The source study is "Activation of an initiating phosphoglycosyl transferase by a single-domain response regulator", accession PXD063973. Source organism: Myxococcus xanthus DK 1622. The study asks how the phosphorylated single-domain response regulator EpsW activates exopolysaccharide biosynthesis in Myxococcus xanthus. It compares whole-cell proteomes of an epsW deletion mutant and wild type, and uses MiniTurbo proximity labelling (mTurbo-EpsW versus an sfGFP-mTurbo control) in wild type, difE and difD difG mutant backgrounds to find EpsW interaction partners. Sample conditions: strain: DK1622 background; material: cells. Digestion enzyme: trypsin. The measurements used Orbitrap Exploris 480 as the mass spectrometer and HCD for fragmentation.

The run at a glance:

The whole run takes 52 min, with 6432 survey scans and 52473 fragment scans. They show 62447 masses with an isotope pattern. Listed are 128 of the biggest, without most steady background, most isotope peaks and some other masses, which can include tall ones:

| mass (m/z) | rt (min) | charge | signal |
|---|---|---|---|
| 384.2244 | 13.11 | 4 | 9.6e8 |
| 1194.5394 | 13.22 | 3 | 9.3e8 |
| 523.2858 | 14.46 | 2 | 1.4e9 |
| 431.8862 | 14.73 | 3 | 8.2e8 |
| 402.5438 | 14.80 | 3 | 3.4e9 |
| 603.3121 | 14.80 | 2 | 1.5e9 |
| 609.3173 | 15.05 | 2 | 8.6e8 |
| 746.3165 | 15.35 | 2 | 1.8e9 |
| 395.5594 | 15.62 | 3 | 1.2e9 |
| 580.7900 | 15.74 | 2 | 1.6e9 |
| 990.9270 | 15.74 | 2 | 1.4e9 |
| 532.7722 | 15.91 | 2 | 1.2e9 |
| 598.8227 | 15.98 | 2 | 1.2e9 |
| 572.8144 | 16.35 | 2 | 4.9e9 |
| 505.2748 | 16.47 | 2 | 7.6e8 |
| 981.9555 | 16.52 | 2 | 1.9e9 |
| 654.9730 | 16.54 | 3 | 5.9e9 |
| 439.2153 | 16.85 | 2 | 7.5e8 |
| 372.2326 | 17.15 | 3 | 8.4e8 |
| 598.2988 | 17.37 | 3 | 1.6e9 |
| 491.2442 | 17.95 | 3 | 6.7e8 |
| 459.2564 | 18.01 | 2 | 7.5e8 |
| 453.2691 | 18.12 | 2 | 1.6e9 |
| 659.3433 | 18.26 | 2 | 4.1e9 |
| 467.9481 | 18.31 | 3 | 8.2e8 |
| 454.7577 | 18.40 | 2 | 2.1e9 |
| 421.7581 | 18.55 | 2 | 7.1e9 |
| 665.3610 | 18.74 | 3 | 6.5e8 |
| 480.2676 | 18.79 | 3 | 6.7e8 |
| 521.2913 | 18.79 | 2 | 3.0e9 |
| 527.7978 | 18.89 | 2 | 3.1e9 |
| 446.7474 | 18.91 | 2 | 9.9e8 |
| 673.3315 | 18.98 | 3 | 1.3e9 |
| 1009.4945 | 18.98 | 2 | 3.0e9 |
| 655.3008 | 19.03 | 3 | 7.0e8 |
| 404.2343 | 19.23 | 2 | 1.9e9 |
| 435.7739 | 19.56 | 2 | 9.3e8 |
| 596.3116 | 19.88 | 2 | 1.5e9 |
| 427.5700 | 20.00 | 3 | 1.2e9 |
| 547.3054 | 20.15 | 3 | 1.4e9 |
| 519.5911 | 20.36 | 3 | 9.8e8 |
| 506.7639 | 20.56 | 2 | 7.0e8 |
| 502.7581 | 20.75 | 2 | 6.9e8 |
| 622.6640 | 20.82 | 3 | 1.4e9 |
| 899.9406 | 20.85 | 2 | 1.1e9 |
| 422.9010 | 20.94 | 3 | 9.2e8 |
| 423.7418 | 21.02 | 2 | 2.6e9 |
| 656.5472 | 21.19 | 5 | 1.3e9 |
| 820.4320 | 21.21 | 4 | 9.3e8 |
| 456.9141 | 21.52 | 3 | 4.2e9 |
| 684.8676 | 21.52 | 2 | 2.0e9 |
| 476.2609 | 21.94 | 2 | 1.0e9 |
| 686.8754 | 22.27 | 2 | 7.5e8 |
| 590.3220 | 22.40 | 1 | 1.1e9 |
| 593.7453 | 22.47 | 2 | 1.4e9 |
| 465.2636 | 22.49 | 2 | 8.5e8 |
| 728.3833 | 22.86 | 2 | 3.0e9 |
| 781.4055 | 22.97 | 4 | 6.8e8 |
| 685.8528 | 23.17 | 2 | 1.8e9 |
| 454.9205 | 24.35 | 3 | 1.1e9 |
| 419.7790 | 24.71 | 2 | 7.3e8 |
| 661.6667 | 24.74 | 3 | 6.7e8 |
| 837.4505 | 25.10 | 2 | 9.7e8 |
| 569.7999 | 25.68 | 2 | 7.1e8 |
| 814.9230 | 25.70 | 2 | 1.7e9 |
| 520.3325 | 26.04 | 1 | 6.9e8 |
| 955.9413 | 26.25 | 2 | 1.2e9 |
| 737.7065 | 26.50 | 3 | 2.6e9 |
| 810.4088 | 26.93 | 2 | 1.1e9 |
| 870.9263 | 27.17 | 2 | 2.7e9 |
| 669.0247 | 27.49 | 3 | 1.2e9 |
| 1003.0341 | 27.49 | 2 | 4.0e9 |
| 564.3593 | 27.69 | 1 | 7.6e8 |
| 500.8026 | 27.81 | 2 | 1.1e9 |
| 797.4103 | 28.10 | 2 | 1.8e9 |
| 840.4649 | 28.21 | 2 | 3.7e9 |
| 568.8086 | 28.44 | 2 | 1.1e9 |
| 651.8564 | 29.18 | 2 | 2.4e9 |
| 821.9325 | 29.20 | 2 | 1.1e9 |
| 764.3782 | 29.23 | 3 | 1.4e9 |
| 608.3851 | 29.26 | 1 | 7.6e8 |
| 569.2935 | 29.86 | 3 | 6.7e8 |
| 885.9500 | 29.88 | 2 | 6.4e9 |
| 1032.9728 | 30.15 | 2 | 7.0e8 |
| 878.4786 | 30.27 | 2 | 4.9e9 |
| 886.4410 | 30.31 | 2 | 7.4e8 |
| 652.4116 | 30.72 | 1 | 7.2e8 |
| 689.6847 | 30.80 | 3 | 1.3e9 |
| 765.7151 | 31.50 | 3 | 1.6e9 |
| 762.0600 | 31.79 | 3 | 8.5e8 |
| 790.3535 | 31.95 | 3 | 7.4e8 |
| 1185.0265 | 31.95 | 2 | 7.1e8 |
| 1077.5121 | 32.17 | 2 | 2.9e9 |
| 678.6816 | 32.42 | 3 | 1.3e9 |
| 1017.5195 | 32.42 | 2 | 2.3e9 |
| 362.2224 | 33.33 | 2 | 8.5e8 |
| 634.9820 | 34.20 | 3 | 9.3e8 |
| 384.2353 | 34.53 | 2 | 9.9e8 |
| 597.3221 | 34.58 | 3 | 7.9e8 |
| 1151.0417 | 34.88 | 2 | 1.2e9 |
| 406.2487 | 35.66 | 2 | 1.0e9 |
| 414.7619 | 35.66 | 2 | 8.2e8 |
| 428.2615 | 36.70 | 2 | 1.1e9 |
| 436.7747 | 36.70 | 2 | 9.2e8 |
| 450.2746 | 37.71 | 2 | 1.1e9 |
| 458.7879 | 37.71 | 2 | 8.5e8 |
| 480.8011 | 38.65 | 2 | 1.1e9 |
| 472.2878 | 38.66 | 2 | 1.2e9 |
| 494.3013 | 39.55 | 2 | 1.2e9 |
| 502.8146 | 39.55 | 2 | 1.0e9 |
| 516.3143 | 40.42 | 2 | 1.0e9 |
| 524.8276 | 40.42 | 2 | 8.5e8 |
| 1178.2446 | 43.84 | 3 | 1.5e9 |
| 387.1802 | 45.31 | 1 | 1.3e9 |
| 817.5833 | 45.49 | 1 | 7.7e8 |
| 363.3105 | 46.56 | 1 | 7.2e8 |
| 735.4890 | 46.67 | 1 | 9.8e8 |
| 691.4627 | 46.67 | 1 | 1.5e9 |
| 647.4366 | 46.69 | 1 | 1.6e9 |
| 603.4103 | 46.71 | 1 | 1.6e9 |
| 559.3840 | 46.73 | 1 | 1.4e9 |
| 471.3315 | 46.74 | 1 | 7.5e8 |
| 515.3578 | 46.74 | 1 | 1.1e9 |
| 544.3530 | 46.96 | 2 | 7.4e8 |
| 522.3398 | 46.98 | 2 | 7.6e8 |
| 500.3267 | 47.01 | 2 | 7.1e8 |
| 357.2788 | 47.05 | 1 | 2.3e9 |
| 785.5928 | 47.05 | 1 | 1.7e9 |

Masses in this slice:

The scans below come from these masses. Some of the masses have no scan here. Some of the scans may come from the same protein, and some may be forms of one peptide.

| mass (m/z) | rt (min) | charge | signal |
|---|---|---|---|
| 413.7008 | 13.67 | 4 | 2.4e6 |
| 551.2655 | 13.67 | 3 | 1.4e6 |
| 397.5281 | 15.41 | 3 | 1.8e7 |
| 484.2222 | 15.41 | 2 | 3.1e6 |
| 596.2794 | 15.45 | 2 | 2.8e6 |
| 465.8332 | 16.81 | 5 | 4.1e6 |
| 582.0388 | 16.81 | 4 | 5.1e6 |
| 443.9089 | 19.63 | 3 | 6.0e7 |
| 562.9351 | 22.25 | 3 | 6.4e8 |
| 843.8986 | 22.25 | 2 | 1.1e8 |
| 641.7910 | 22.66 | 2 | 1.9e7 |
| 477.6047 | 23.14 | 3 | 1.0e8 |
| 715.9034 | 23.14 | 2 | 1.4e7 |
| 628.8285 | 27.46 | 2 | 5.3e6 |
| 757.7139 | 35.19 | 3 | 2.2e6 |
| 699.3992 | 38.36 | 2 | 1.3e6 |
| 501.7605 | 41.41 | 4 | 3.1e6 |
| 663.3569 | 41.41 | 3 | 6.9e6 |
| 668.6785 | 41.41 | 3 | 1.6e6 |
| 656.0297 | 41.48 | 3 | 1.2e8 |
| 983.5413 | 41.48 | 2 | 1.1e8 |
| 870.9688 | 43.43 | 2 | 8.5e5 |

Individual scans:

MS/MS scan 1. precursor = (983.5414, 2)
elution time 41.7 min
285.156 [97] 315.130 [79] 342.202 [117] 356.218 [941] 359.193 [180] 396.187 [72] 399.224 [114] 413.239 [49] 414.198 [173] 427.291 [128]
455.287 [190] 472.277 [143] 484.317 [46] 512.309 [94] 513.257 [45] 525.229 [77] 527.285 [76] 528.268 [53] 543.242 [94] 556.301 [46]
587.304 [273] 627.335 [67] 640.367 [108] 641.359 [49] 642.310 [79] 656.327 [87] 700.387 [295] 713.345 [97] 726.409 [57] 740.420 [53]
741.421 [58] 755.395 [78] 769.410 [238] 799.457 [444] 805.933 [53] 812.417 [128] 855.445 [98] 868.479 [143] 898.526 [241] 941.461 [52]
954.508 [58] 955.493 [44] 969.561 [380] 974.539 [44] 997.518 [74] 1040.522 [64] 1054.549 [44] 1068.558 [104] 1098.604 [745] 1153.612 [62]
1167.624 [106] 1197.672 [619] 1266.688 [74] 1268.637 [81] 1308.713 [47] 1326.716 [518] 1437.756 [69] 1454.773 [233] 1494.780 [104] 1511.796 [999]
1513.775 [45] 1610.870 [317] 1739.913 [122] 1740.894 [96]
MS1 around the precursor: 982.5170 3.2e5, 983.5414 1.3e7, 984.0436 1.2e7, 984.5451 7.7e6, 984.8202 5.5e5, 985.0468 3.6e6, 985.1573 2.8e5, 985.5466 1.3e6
Ranking:
#1 ILEVGQEVEAVVLDIDPK, probability 0.99
Source protein: Small ribosomal subunit protein bS1 (rpsA, Q1D5U8)
Interpreted peaks:
- 359.19: y3
- 472.28: y4
- 587.30: y5
- 700.39: y6
- 799.46: y7
- 898.53: y8
- 969.56: y9
- 1098.60: y10
- 1197.67: y11
- 1326.72: y12
- 1454.77: y13
- 1511.80: y14
- 1610.87: y15
- 805.93: y15(2+)
- 1739.91: y16
- 356.22: b3
- 455.29: b4
- 512.31: b5
- 640.37: b6
- 769.41: b7
- 868.48: b8
- 997.52: b9
- 1068.56: b10
- 1167.62: b11
- 1266.69: b12
- 1308.71: y12-H2O
- 1437.76: y13-NH3
- 427.29: a4
- 484.32: a5
- 974.54: precursor-H2O(2+)
- 285.16: internal VGQ
- 315.13: internal GQE
- 342.20: internal LEV
- 399.22: internal LEVG
- 414.20: internal EVGQ

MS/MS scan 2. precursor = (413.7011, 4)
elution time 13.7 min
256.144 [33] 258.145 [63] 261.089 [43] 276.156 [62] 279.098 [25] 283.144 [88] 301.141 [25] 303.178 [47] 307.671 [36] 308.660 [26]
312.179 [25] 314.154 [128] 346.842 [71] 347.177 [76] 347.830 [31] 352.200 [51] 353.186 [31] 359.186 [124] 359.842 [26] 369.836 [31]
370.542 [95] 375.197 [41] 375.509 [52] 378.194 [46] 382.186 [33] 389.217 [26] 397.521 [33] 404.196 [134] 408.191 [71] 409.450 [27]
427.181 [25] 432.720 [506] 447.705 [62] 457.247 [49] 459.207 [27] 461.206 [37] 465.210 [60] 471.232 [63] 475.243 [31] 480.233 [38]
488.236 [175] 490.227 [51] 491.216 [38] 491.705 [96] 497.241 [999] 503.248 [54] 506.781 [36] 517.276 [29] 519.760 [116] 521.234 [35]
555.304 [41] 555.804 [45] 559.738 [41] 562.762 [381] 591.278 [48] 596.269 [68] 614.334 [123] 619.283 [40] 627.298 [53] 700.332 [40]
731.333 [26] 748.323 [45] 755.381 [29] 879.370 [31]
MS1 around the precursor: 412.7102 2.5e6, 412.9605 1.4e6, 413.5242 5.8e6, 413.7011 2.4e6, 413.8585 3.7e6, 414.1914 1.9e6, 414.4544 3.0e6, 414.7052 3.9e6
Ranking:
#1 QIQEDPWHRADEK, probability 0.90
Source protein: Small ribosomal subunit protein bS1 (rpsA, Q1D5U8)
Interpreted peaks:
- 276.16: y2
- 755.38: y6
- 378.19: y6(2+)
- 471.23: y7(2+)
- 519.76: y8(2+)
- 346.84: y8(3+)
- 258.15: y2-H2O
- 352.20: b3-H2O
- 353.19: b3-NH3
- 596.27: b5-H2O
- 409.45: precursor-NH3(4+)
- 347.18: y8(3+) M+1

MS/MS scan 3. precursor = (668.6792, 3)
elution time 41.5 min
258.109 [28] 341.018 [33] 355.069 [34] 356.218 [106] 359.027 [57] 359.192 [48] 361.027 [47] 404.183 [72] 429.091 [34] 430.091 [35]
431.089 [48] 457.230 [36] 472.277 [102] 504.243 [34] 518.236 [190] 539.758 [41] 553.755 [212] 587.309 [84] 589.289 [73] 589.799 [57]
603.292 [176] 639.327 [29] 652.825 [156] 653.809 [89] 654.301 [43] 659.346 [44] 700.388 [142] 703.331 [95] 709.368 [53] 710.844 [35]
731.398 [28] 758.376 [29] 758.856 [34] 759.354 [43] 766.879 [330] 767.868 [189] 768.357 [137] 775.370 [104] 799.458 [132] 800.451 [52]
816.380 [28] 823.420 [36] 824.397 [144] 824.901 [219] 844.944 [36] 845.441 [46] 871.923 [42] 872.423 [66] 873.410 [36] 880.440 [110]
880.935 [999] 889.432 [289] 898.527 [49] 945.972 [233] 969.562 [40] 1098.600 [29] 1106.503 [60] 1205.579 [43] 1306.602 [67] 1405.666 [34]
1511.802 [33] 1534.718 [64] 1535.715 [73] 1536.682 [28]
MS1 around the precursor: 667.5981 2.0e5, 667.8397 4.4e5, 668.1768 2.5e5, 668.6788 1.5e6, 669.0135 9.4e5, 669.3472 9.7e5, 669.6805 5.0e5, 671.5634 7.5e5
Against scan 1, the neutral mass is about 37.95 Da heavier. The peaks in common include that scan's y3, y4, y5, y6, y7, y8, y9 and y10. Moved by the same mass, divided by the ion's charge: that scan's b10 to 1106.50, b11 to 1205.58, y15(2+) to 824.90.
Ranking:
#1 ILEVGQEVEAVVLDIDPK + a calcium ion in place of two protons (+37.947 Da) (site open), probability 0.90
Source protein: Small ribosomal subunit protein bS1 (rpsA, Q1D5U8)
Interpreted peaks:
- 359.19: y3
- 472.28: y4
- 587.31: y5
- 700.39: y6
- 799.46: y7
- 898.53: y8
- 969.56: y9
- 1098.60: y10
- 775.37: y14(2+)
- 824.90: y15(2+)
- 889.43: y16(2+)
- 945.97: y17(2+)
- 356.22: b3
- 1106.50: b10
- 1205.58: b11
- 457.23: internal LDID

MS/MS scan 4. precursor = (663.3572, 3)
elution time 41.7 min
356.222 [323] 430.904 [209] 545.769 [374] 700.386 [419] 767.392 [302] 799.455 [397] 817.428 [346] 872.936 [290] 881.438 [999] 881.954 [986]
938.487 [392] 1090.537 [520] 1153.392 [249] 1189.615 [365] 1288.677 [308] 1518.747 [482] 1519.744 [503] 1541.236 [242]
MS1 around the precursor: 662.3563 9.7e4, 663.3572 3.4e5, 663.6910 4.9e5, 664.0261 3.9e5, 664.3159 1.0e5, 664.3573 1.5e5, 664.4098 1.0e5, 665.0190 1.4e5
Ranking:
#1 ILEVGQEVEAVVLDIDPK with a sodium ion in place of a proton (+21.982 Da) (unlocalised), probability 0.40
#2 none of these, probability 0.60
Source protein: Small ribosomal subunit protein bS1 (rpsA, Q1D5U8), if the peptide is right
Interpreted peaks:
- 700.39: y6
- 799.46: y7
- 767.39: y14(2+)
- 881.44: y16(2+)
- 356.22: b3
- 1090.54: b10
- 1189.62: b11
- 1288.68: b12
- 872.94: y16-NH3(2+)

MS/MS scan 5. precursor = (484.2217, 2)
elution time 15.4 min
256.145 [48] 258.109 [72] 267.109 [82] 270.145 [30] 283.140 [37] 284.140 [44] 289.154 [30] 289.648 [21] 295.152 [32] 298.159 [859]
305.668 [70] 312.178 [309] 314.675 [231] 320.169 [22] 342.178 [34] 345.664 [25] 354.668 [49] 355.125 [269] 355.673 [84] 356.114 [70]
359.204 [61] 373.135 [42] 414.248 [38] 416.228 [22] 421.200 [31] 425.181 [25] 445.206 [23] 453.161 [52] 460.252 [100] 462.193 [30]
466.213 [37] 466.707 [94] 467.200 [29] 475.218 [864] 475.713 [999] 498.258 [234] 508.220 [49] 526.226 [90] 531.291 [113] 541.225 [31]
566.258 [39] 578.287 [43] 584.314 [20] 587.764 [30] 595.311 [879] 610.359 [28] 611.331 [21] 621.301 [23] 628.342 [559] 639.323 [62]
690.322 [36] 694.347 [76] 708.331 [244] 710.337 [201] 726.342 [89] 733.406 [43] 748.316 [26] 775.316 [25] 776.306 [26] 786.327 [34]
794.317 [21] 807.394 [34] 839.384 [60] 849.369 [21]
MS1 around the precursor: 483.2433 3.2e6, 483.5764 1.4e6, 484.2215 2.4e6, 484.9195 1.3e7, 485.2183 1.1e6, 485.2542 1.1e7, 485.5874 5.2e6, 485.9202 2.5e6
Ranking:
#1 QEDPWHR, probability 0.98
Source protein: Small ribosomal subunit protein bS1 (rpsA, Q1D5U8)
Interpreted peaks:
- 312.18: y2
- 498.26: y3
- 595.31: y4
- 298.16: y4(2+)
- 710.34: y5
- 355.67: y5(2+)
- 839.38: y6
- 258.11: b2
- 373.14: b3
- 295.15: y2-NH3
- 578.29: y4-NH3
- 289.65: y4-NH3(2+)
- 355.13: b3-H2O
- 453.16: b4-NH3
- 775.32: b6-H2O
- 776.31: b6-NH3
- 475.22: precursor-H2O(2+)
- 475.71: precursor-NH3(2+)
- 256.15: internal PW-CO
- 284.14: internal PW
- 421.20: internal PWH

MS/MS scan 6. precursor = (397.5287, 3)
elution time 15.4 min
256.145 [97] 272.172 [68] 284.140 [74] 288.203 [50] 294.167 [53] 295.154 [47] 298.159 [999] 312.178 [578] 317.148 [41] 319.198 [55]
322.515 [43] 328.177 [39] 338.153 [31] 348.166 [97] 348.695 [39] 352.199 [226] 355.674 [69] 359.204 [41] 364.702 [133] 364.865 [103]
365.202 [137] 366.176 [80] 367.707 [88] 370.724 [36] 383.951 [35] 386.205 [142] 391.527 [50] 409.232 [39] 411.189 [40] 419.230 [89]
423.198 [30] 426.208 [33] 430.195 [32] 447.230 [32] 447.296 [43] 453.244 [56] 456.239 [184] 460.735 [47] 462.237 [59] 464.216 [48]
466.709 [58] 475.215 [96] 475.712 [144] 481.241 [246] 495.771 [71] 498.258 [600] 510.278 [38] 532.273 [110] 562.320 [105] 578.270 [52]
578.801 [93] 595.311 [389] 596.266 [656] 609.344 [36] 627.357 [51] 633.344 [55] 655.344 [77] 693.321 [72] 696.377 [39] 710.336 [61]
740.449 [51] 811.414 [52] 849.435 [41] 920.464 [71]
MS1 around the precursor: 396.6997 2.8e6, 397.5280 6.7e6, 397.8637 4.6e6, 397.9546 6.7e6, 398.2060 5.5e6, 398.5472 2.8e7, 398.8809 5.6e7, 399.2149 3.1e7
Against scan 5, the neutral mass is about 223.14 Da heavier. The two peak together, so the shorter may have broken off the longer in the ion source. The peaks in common include that scan's y2, y3, y4, y4(2+), y5 and y5(2+). Shifted by that mass: scan 5's b2 to 481.24 (b4 here), b3 to 596.27 (b5 here).
Ranking:
#1 QIQE(-18.01)DPWHR, probability 0.90
Source protein: Small ribosomal subunit protein bS1 (rpsA, Q1D5U8)
Interpreted peaks:
- 312.18: y2
- 498.26: y3
- 595.31: y4
- 298.16: y4(2+)
- 710.34: y5
- 355.67: y5(2+)
- 411.19: y6(2+)
- 475.22: y7(2+)
- 317.15: y7(3+)
- 481.24: b4
- 596.27: b5
- 693.32: b6
- 294.17: y2-H2O
- 295.15: y2-NH3
- 466.71: y7-NH3(2+)
- 352.20: b3-H2O
- 464.22: b4-NH3
- 453.24: a4
- 391.53: precursor-H2O(3+)
- 256.15: internal PW-CO
- 284.14: internal PW

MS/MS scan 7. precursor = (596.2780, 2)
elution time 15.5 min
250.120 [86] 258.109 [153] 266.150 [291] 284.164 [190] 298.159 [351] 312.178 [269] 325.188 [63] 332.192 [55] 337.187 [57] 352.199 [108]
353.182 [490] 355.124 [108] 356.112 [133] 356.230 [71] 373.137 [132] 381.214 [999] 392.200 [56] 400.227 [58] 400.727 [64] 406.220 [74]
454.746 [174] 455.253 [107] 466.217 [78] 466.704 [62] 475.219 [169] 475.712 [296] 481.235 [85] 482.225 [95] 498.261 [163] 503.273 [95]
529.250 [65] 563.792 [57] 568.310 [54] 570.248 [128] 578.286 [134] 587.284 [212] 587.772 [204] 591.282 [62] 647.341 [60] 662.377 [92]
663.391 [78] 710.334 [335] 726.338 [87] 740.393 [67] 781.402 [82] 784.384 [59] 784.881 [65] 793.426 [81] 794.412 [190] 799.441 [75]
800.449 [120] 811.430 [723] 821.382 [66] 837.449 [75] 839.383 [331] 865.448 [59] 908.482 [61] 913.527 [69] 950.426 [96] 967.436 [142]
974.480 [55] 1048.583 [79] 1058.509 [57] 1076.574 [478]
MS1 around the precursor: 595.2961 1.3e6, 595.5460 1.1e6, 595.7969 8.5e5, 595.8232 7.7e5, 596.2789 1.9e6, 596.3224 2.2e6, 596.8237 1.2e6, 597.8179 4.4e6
Against scan 6, this peptide measures about 0.98 Da heavier. Recurring here: scan 6's y2, y3, y4(2+) and y5. Moved by the same mass: that scan's b4 to 482.23.
Ranking:
#1 (-17.03)-QIQEDPWHR, probability 0.99
Source protein: Small ribosomal subunit protein bS1 (rpsA, Q1D5U8)
Interpreted peaks:
- 312.18: y2
- 498.26: y3
- 298.16: y4(2+)
- 710.33: y5
- 839.38: y6
- 967.44: y7
- 353.18: b3
- 482.23: b4
- 481.24: y3-NH3
- 578.29: y4-NH3
- 821.38: y6-H2O
- 950.43: y7-NH3
- 475.22: y7-H2O(2+)
- 475.71: y7-NH3(2+)
- 325.19: a3
- 587.28: precursor-H2O(2+)
- 587.77: precursor-NH3(2+)
- 355.12: internal QED-H2O
- 373.14: internal QED

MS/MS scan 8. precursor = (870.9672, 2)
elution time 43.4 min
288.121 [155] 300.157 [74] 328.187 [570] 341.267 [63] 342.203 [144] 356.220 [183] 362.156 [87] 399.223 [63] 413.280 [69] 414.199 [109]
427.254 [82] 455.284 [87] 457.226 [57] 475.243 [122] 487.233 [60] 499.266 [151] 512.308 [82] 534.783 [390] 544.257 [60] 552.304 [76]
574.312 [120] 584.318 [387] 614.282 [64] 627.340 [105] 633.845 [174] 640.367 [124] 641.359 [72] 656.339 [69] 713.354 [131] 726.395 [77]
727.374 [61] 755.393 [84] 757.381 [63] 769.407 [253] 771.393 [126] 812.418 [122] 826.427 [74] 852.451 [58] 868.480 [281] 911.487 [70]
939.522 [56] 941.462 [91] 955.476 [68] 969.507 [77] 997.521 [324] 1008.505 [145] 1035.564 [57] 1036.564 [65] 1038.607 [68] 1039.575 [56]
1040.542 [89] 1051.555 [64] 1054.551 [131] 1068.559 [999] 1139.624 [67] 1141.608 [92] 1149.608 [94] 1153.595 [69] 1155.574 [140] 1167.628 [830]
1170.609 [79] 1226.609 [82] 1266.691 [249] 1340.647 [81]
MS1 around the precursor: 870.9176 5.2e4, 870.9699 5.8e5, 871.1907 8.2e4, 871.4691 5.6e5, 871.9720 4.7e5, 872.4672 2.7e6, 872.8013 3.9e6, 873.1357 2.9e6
Compared with scan 1, this peptide measures about 225.15 Da lighter. Recurring here: scan 1's b5, b6, b7, b8, b9, b10, b11 and b12. Moved by the same mass: scan 1's y5 to 362.16 (y3 here), y6 to 475.24 (y4 here), y7 to 574.31 (y5 here).
Ranking:
#1 ILEVGQEVEAVVLDID, probability 0.99
Source protein: Small ribosomal subunit protein bS1 (rpsA, Q1D5U8)
Interpreted peaks:
- 362.16: y3
- 475.24: y4
- 574.31: y5
- 356.22: b3
- 455.28: b4
- 512.31: b5
- 640.37: b6
- 769.41: b7
- 868.48: b8
- 997.52: b9
- 1068.56: b10
- 1167.63: b11
- 1266.69: b12
- 457.23: y4-H2O
- 1149.61: b11-H2O
- 300.16: internal VEA
- 328.19: internal VLD
- 342.20: internal LEV
- 399.22: internal LEVG
- 414.20: internal EVGQ
- 427.25: internal VVLD

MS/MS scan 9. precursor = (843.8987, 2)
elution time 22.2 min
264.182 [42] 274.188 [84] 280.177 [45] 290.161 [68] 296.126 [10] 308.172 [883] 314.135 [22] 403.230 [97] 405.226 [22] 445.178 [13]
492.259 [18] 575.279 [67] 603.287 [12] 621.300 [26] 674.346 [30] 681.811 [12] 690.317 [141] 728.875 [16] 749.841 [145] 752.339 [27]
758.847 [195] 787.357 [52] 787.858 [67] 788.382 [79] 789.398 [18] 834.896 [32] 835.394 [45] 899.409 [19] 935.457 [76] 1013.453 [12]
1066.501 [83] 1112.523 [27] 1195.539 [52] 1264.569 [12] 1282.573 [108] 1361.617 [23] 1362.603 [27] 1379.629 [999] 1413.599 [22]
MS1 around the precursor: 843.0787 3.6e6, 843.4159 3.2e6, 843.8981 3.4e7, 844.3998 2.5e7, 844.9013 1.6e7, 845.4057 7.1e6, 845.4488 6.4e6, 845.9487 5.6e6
Ranking:
#1 IGHPSEMFNVGDEVR, probability 0.99
Source protein: Small ribosomal subunit protein bS1 (rpsA, Q1D5U8)
Interpreted peaks:
- 274.19: y2
- 403.23: y3
- 575.28: y5
- 674.35: y6
- 935.46: y8
- 1066.50: y9
- 1195.54: y10
- 1282.57: y11
- 1379.63: y12
- 690.32: y12(2+)
- 758.85: y13(2+)
- 787.36: y14(2+)
- 308.17: b3
- 405.23: b4
- 492.26: b5
- 621.30: b6
- 752.34: b7
- 899.41: b8
- 1013.45: b9
- 1112.52: b10
- 1413.60: b13
- 1264.57: y11-H2O
- 1361.62: y12-H2O
- 1362.60: y12-NH3
- 749.84: y13-H2O(2+)
- 290.16: b3-H2O
- 603.29: b6-H2O
- 280.18: a3
- 834.90: precursor-H2O(2+)
- 835.39: precursor-NH3(2+)
- 296.13: internal PSE-H2O
- 314.14: internal PSE
- 445.18: internal PSEM
- 787.86: y14(2+) M+1

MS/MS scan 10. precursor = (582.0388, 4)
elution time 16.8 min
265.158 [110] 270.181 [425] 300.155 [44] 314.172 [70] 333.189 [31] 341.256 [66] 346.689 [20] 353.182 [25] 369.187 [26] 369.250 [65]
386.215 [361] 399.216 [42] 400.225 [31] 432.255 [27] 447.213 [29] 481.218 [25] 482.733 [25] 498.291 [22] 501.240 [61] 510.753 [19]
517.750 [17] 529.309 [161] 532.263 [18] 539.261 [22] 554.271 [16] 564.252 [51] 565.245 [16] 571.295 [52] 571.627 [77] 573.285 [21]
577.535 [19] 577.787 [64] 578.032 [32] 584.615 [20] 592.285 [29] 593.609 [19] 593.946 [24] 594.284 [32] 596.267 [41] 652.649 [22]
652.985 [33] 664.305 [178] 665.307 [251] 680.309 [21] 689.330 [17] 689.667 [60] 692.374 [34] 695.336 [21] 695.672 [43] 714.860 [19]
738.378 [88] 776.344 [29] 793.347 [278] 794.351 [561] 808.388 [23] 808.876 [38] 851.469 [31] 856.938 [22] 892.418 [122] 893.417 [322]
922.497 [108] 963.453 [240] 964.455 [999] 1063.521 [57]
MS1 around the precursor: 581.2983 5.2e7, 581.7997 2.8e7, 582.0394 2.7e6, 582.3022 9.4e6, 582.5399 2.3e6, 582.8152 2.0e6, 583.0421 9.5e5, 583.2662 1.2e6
Ranking:
#1 QIQEDPWHRADEKYPVGTR, probability 0.90
Source protein: Small ribosomal subunit protein bS1 (rpsA, Q1D5U8)
Interpreted peaks:
- 333.19: y3
- 432.26: y4
- 529.31: y5
- 265.16: y5(2+)
- 692.37: y6
- 346.69: y6(2+)
- 714.86: y12(2+)
- 571.30: y14(3+)
- 652.65: y16(3+)
- 695.34: y17(3+)
- 353.18: b3-NH3
- 596.27: b5-H2O
- 680.31: b11-NH3(2+)
- 808.39: b13-H2O(2+)
- 808.88: b13-NH3(2+)
- 577.54: precursor-H2O(4+)
- 577.79: precursor-NH3(4+)
- 571.63: y14(3+) M+1
- 652.99: y16(3+) M+1
- 695.67: y17(3+) M+1
Further peaks fit a co-eluting peptide: VVAVEYDPNR, charge 2, m/z 581.30; its peaks: b3 270.18, b4 369.25, y3 386.22, b5 498.29, y4 501.24, y5 664.31, y6 793.35, y7 892.42, y8 963.45

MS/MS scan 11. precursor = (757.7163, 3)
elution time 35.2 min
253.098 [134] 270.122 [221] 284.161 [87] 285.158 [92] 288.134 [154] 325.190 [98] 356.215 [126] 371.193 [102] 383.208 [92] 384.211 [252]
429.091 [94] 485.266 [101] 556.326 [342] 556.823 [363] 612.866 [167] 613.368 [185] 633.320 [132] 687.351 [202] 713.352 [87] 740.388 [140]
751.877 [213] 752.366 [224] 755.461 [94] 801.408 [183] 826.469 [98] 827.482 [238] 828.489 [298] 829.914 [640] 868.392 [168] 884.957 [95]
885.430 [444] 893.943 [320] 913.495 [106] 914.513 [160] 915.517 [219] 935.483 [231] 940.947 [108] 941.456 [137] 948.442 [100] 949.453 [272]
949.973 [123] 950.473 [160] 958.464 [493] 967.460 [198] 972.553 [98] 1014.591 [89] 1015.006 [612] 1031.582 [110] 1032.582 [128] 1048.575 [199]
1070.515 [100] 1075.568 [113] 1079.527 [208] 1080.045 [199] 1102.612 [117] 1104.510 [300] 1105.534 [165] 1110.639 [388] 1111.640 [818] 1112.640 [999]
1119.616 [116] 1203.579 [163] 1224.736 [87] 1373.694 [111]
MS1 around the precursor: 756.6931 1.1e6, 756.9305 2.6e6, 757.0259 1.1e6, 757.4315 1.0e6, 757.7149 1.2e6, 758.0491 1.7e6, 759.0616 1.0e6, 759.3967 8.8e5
Ranking:
#1 IEIEQGVEGLVHVSEMSWTK, probability 0.99
Source protein: Small ribosomal subunit protein bS1 (rpsA, Q1D5U8)
Interpreted peaks:
- 868.39: y7
- 967.46: y8
- 1104.51: y9
- 1203.58: y10
- 1373.69: y12
- 687.35: y12(2+)
- 751.88: y13(2+)
- 801.41: y14(2+)
- 829.91: y15(2+)
- 893.94: y16(2+)
- 958.46: y17(2+)
- 1015.01: y18(2+)
- 1079.53: y19(2+)
- 356.22: b3
- 485.27: b4
- 949.45: y8-H2O
- 885.43: y16-NH3(2+)
- 1070.52: y19-H2O(2+)
- 285.16: internal QGV
- 371.19: internal IEQ

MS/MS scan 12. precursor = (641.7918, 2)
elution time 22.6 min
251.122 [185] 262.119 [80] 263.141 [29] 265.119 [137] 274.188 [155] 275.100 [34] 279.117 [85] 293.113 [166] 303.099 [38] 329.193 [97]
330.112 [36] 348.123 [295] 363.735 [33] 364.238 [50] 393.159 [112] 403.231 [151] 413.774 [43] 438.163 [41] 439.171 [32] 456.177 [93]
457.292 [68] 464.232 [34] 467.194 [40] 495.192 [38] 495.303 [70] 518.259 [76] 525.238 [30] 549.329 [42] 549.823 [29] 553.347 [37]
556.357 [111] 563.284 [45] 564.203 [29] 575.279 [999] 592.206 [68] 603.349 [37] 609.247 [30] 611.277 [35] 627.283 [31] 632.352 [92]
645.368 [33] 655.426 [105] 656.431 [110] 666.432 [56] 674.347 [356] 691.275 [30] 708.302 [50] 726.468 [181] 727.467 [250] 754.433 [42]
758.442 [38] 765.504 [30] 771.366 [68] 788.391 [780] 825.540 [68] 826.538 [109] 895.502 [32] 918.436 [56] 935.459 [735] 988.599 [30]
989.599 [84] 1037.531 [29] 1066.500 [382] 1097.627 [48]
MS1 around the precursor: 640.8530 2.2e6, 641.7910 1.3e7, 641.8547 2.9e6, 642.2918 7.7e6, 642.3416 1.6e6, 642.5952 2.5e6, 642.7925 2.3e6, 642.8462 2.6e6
Relative to scan 9, this peptide measures about 404.21 Da lighter. Shared peaks include that scan's y2, y3, y5, y6, y8 and y9. Moved by the same mass: scan 9's b7 to 348.12 (b3 here), b8 to 495.19 (b4 here), b10 to 708.30 (b6 here).
Ranking:
#1 SEMFNVGDEVR, probability 0.99
Source protein: Small ribosomal subunit protein bS1 (rpsA, Q1D5U8)
Interpreted peaks:
- 274.19: y2
- 403.23: y3
- 518.26: y4
- 575.28: y5
- 674.35: y6
- 788.39: y7
- 935.46: y8
- 1066.50: y9
- 348.12: b3
- 495.19: b4
- 708.30: b6
- 771.37: y7-NH3
- 918.44: y8-NH3
- 525.24: y9-NH3(2+)
- 330.11: b3-H2O
- 592.21: b5-NH3
- 691.28: b6-NH3
- 467.19: a4
- 251.12: internal MF-CO
- 262.12: internal FN
- 279.12: internal MF
- 393.16: internal MFN

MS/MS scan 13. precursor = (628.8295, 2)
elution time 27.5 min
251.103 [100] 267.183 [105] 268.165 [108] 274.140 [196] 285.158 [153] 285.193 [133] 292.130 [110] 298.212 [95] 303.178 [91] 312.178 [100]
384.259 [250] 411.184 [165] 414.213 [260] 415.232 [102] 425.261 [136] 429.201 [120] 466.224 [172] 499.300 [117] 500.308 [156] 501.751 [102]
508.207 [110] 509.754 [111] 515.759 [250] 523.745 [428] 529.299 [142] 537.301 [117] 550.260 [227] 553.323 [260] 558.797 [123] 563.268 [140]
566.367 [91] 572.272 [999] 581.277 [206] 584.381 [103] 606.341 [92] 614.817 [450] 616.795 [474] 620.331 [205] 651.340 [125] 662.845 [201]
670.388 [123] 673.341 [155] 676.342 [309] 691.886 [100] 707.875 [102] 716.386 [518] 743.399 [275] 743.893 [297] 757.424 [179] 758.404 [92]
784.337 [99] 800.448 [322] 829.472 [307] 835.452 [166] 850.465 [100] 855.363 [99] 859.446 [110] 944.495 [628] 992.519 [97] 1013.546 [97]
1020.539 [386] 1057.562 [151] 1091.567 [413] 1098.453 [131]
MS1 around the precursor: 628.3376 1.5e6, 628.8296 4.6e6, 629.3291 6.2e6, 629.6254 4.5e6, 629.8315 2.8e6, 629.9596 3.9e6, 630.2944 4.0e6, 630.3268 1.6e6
Ranking:
#1 GKVVSITDYGAF, probability 0.80
#2 none of these, probability 0.20
Source protein: Small ribosomal subunit protein bS1 (rpsA, Q1D5U8), if the peptide is right
Interpreted peaks:
- 285.19: b3
- 384.26: b4
- 584.38: b6
- 800.45: b8
- 1020.54: b10
- 1091.57: b11
- 267.18: b3-H2O
- 268.17: b3-NH3
- 566.37: b6-H2O

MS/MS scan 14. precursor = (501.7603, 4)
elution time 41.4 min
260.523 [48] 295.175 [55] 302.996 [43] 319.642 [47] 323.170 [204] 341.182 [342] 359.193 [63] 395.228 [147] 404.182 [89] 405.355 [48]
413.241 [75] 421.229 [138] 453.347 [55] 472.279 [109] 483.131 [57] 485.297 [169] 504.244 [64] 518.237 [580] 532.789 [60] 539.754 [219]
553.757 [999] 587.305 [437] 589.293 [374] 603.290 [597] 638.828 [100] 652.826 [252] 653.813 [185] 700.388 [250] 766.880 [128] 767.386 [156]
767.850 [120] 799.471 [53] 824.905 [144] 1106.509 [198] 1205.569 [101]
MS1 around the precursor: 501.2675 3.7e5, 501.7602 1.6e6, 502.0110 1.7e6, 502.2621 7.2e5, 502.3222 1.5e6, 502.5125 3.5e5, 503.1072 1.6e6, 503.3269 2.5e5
Ranking:
#1 ILEVGQEVEAVVLDIDPK + a calcium ion in place of two protons (+37.947 Da) (site open), probability 0.40
#2 none of these, probability 0.60
Source protein: Small ribosomal subunit protein bS1 (rpsA, Q1D5U8), if the peptide is right
Interpreted peaks:
- 359.19: y3
- 472.28: y4
- 587.31: y5
- 700.39: y6
- 799.47: y7
- 824.91: y15(2+)
- 1106.51: b10
- 1205.57: b11
- 341.18: y3-H2O

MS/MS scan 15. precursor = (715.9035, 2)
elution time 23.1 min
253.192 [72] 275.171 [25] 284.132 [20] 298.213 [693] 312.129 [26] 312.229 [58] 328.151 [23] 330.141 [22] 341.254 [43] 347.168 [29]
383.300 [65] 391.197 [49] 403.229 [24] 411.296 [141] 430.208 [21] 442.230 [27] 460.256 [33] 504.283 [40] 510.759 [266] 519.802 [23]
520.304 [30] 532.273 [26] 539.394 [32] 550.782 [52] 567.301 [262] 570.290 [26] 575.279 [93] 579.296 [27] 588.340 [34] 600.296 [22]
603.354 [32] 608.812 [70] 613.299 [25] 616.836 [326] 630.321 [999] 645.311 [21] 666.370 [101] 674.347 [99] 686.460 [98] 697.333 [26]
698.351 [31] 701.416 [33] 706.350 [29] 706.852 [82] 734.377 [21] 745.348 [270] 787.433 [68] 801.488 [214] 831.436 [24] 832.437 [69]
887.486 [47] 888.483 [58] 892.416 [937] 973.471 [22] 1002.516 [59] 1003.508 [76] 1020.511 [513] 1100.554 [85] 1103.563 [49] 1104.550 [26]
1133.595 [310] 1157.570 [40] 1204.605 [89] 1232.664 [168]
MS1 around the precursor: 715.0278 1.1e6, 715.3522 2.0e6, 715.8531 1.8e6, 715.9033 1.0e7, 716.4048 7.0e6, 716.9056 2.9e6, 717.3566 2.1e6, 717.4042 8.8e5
Ranking:
#1 VVVLKFDPTQER, probability 0.99
Source protein: Small ribosomal subunit protein bS1 (rpsA, Q1D5U8)
Interpreted peaks:
- 630.32: y5
- 745.35: y6
- 892.42: y7
- 1020.51: y8
- 510.76: y8(2+)
- 1133.60: y9
- 567.30: y9(2+)
- 1232.66: y10
- 616.84: y10(2+)
- 666.37: y11(2+)
- 298.21: b3
- 411.30: b4
- 539.39: b5
- 686.46: b6
- 801.49: b7
- 613.30: y5-NH3
- 383.30: a4
- 312.23: internal VVL
- 341.25: internal VLK
- 391.20: internal KFD
- 504.28: internal LKFD

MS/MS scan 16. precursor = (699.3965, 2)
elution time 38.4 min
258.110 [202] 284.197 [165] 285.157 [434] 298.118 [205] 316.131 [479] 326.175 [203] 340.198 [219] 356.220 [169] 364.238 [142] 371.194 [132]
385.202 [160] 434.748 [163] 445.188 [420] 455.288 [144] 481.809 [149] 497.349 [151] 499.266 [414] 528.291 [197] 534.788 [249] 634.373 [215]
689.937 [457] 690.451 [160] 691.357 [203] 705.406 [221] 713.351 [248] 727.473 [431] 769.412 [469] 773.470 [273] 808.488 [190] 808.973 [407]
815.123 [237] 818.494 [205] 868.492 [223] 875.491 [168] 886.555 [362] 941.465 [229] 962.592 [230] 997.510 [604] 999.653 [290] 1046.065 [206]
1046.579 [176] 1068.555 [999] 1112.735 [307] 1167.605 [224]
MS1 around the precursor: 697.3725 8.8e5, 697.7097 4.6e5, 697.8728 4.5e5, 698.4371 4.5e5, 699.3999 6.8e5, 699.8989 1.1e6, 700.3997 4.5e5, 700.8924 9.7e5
Against scan 8, this peptide measures about 343.14 Da lighter. Recurring here: that scan's b3, b4, b7, b8, b9, b10 and b11.
Ranking:
#1 ILEVGQEVEAVVL, probability 0.99
Source protein: Small ribosomal subunit protein bS1 (rpsA, Q1D5U8)
Interpreted peaks:
- 356.22: b3
- 455.29: b4
- 769.41: b7
- 868.49: b8
- 997.51: b9
- 1068.56: b10
- 1167.61: b11
- 285.16: internal VGQ

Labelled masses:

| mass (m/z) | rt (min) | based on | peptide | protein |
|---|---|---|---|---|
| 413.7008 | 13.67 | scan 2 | QIQEDPWHRADEK | rpsA |
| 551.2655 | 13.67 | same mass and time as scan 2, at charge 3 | QIQEDPWHRADEK | rpsA |
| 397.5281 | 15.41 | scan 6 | QIQE(-18.01)DPWHR | rpsA |
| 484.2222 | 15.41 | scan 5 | QEDPWHR | rpsA |
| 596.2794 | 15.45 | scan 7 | (-17.03)-QIQEDPWHR | rpsA |
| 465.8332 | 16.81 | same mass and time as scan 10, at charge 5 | QIQEDPWHRADEKYPVGTR | rpsA |
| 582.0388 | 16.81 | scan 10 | QIQEDPWHRADEKYPVGTR | rpsA |
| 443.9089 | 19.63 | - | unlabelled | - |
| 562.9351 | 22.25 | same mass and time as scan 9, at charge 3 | IGHPSEMFNVGDEVR | rpsA |
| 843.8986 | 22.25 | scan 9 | IGHPSEMFNVGDEVR | rpsA |
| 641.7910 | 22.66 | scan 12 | SEMFNVGDEVR | rpsA |
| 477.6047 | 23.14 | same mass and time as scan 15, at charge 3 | VVVLKFDPTQER | rpsA |
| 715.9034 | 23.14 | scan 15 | VVVLKFDPTQER | rpsA |
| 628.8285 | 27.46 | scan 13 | GKVVSITDYGAF (uncertain) | rpsA, if the peptide is right |
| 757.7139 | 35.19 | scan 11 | IEIEQGVEGLVHVSEMSWTK | rpsA |
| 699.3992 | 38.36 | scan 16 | ILEVGQEVEAVVL | rpsA |
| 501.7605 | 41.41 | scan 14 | ILEVGQEVEAVVLDIDPK and a calcium ion in place of two protons (+37.947 Da), position not fixed by the fragments (only a guess) | rpsA, if the peptide is right |
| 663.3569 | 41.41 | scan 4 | ILEVGQEVEAVVLDIDPK, carrying a sodium ion in place of a proton (+21.982 Da) at an undetermined site (only a guess) | rpsA, if the peptide is right |
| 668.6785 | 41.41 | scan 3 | ILEVGQEVEAVVLDIDPK with a calcium ion in place of two protons (+37.947 Da); the site is not settled | rpsA |
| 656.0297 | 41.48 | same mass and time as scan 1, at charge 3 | ILEVGQEVEAVVLDIDPK | rpsA |
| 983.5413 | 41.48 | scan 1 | ILEVGQEVEAVVLDIDPK | rpsA |
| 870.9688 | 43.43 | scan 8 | ILEVGQEVEAVVLDID | rpsA |

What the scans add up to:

- Scans 1, 2, 3, 5, 6, 7, 8, 9, 10, 11, 12, 15 and 16: 11 peptides of Small ribosomal subunit protein bS1 (rpsA, Q1D5U8). These scans cover residues 244-270, 277-295, 310-329 and 337-354 of its 570 residues. Scans 4, 13 and 14 may belong here too.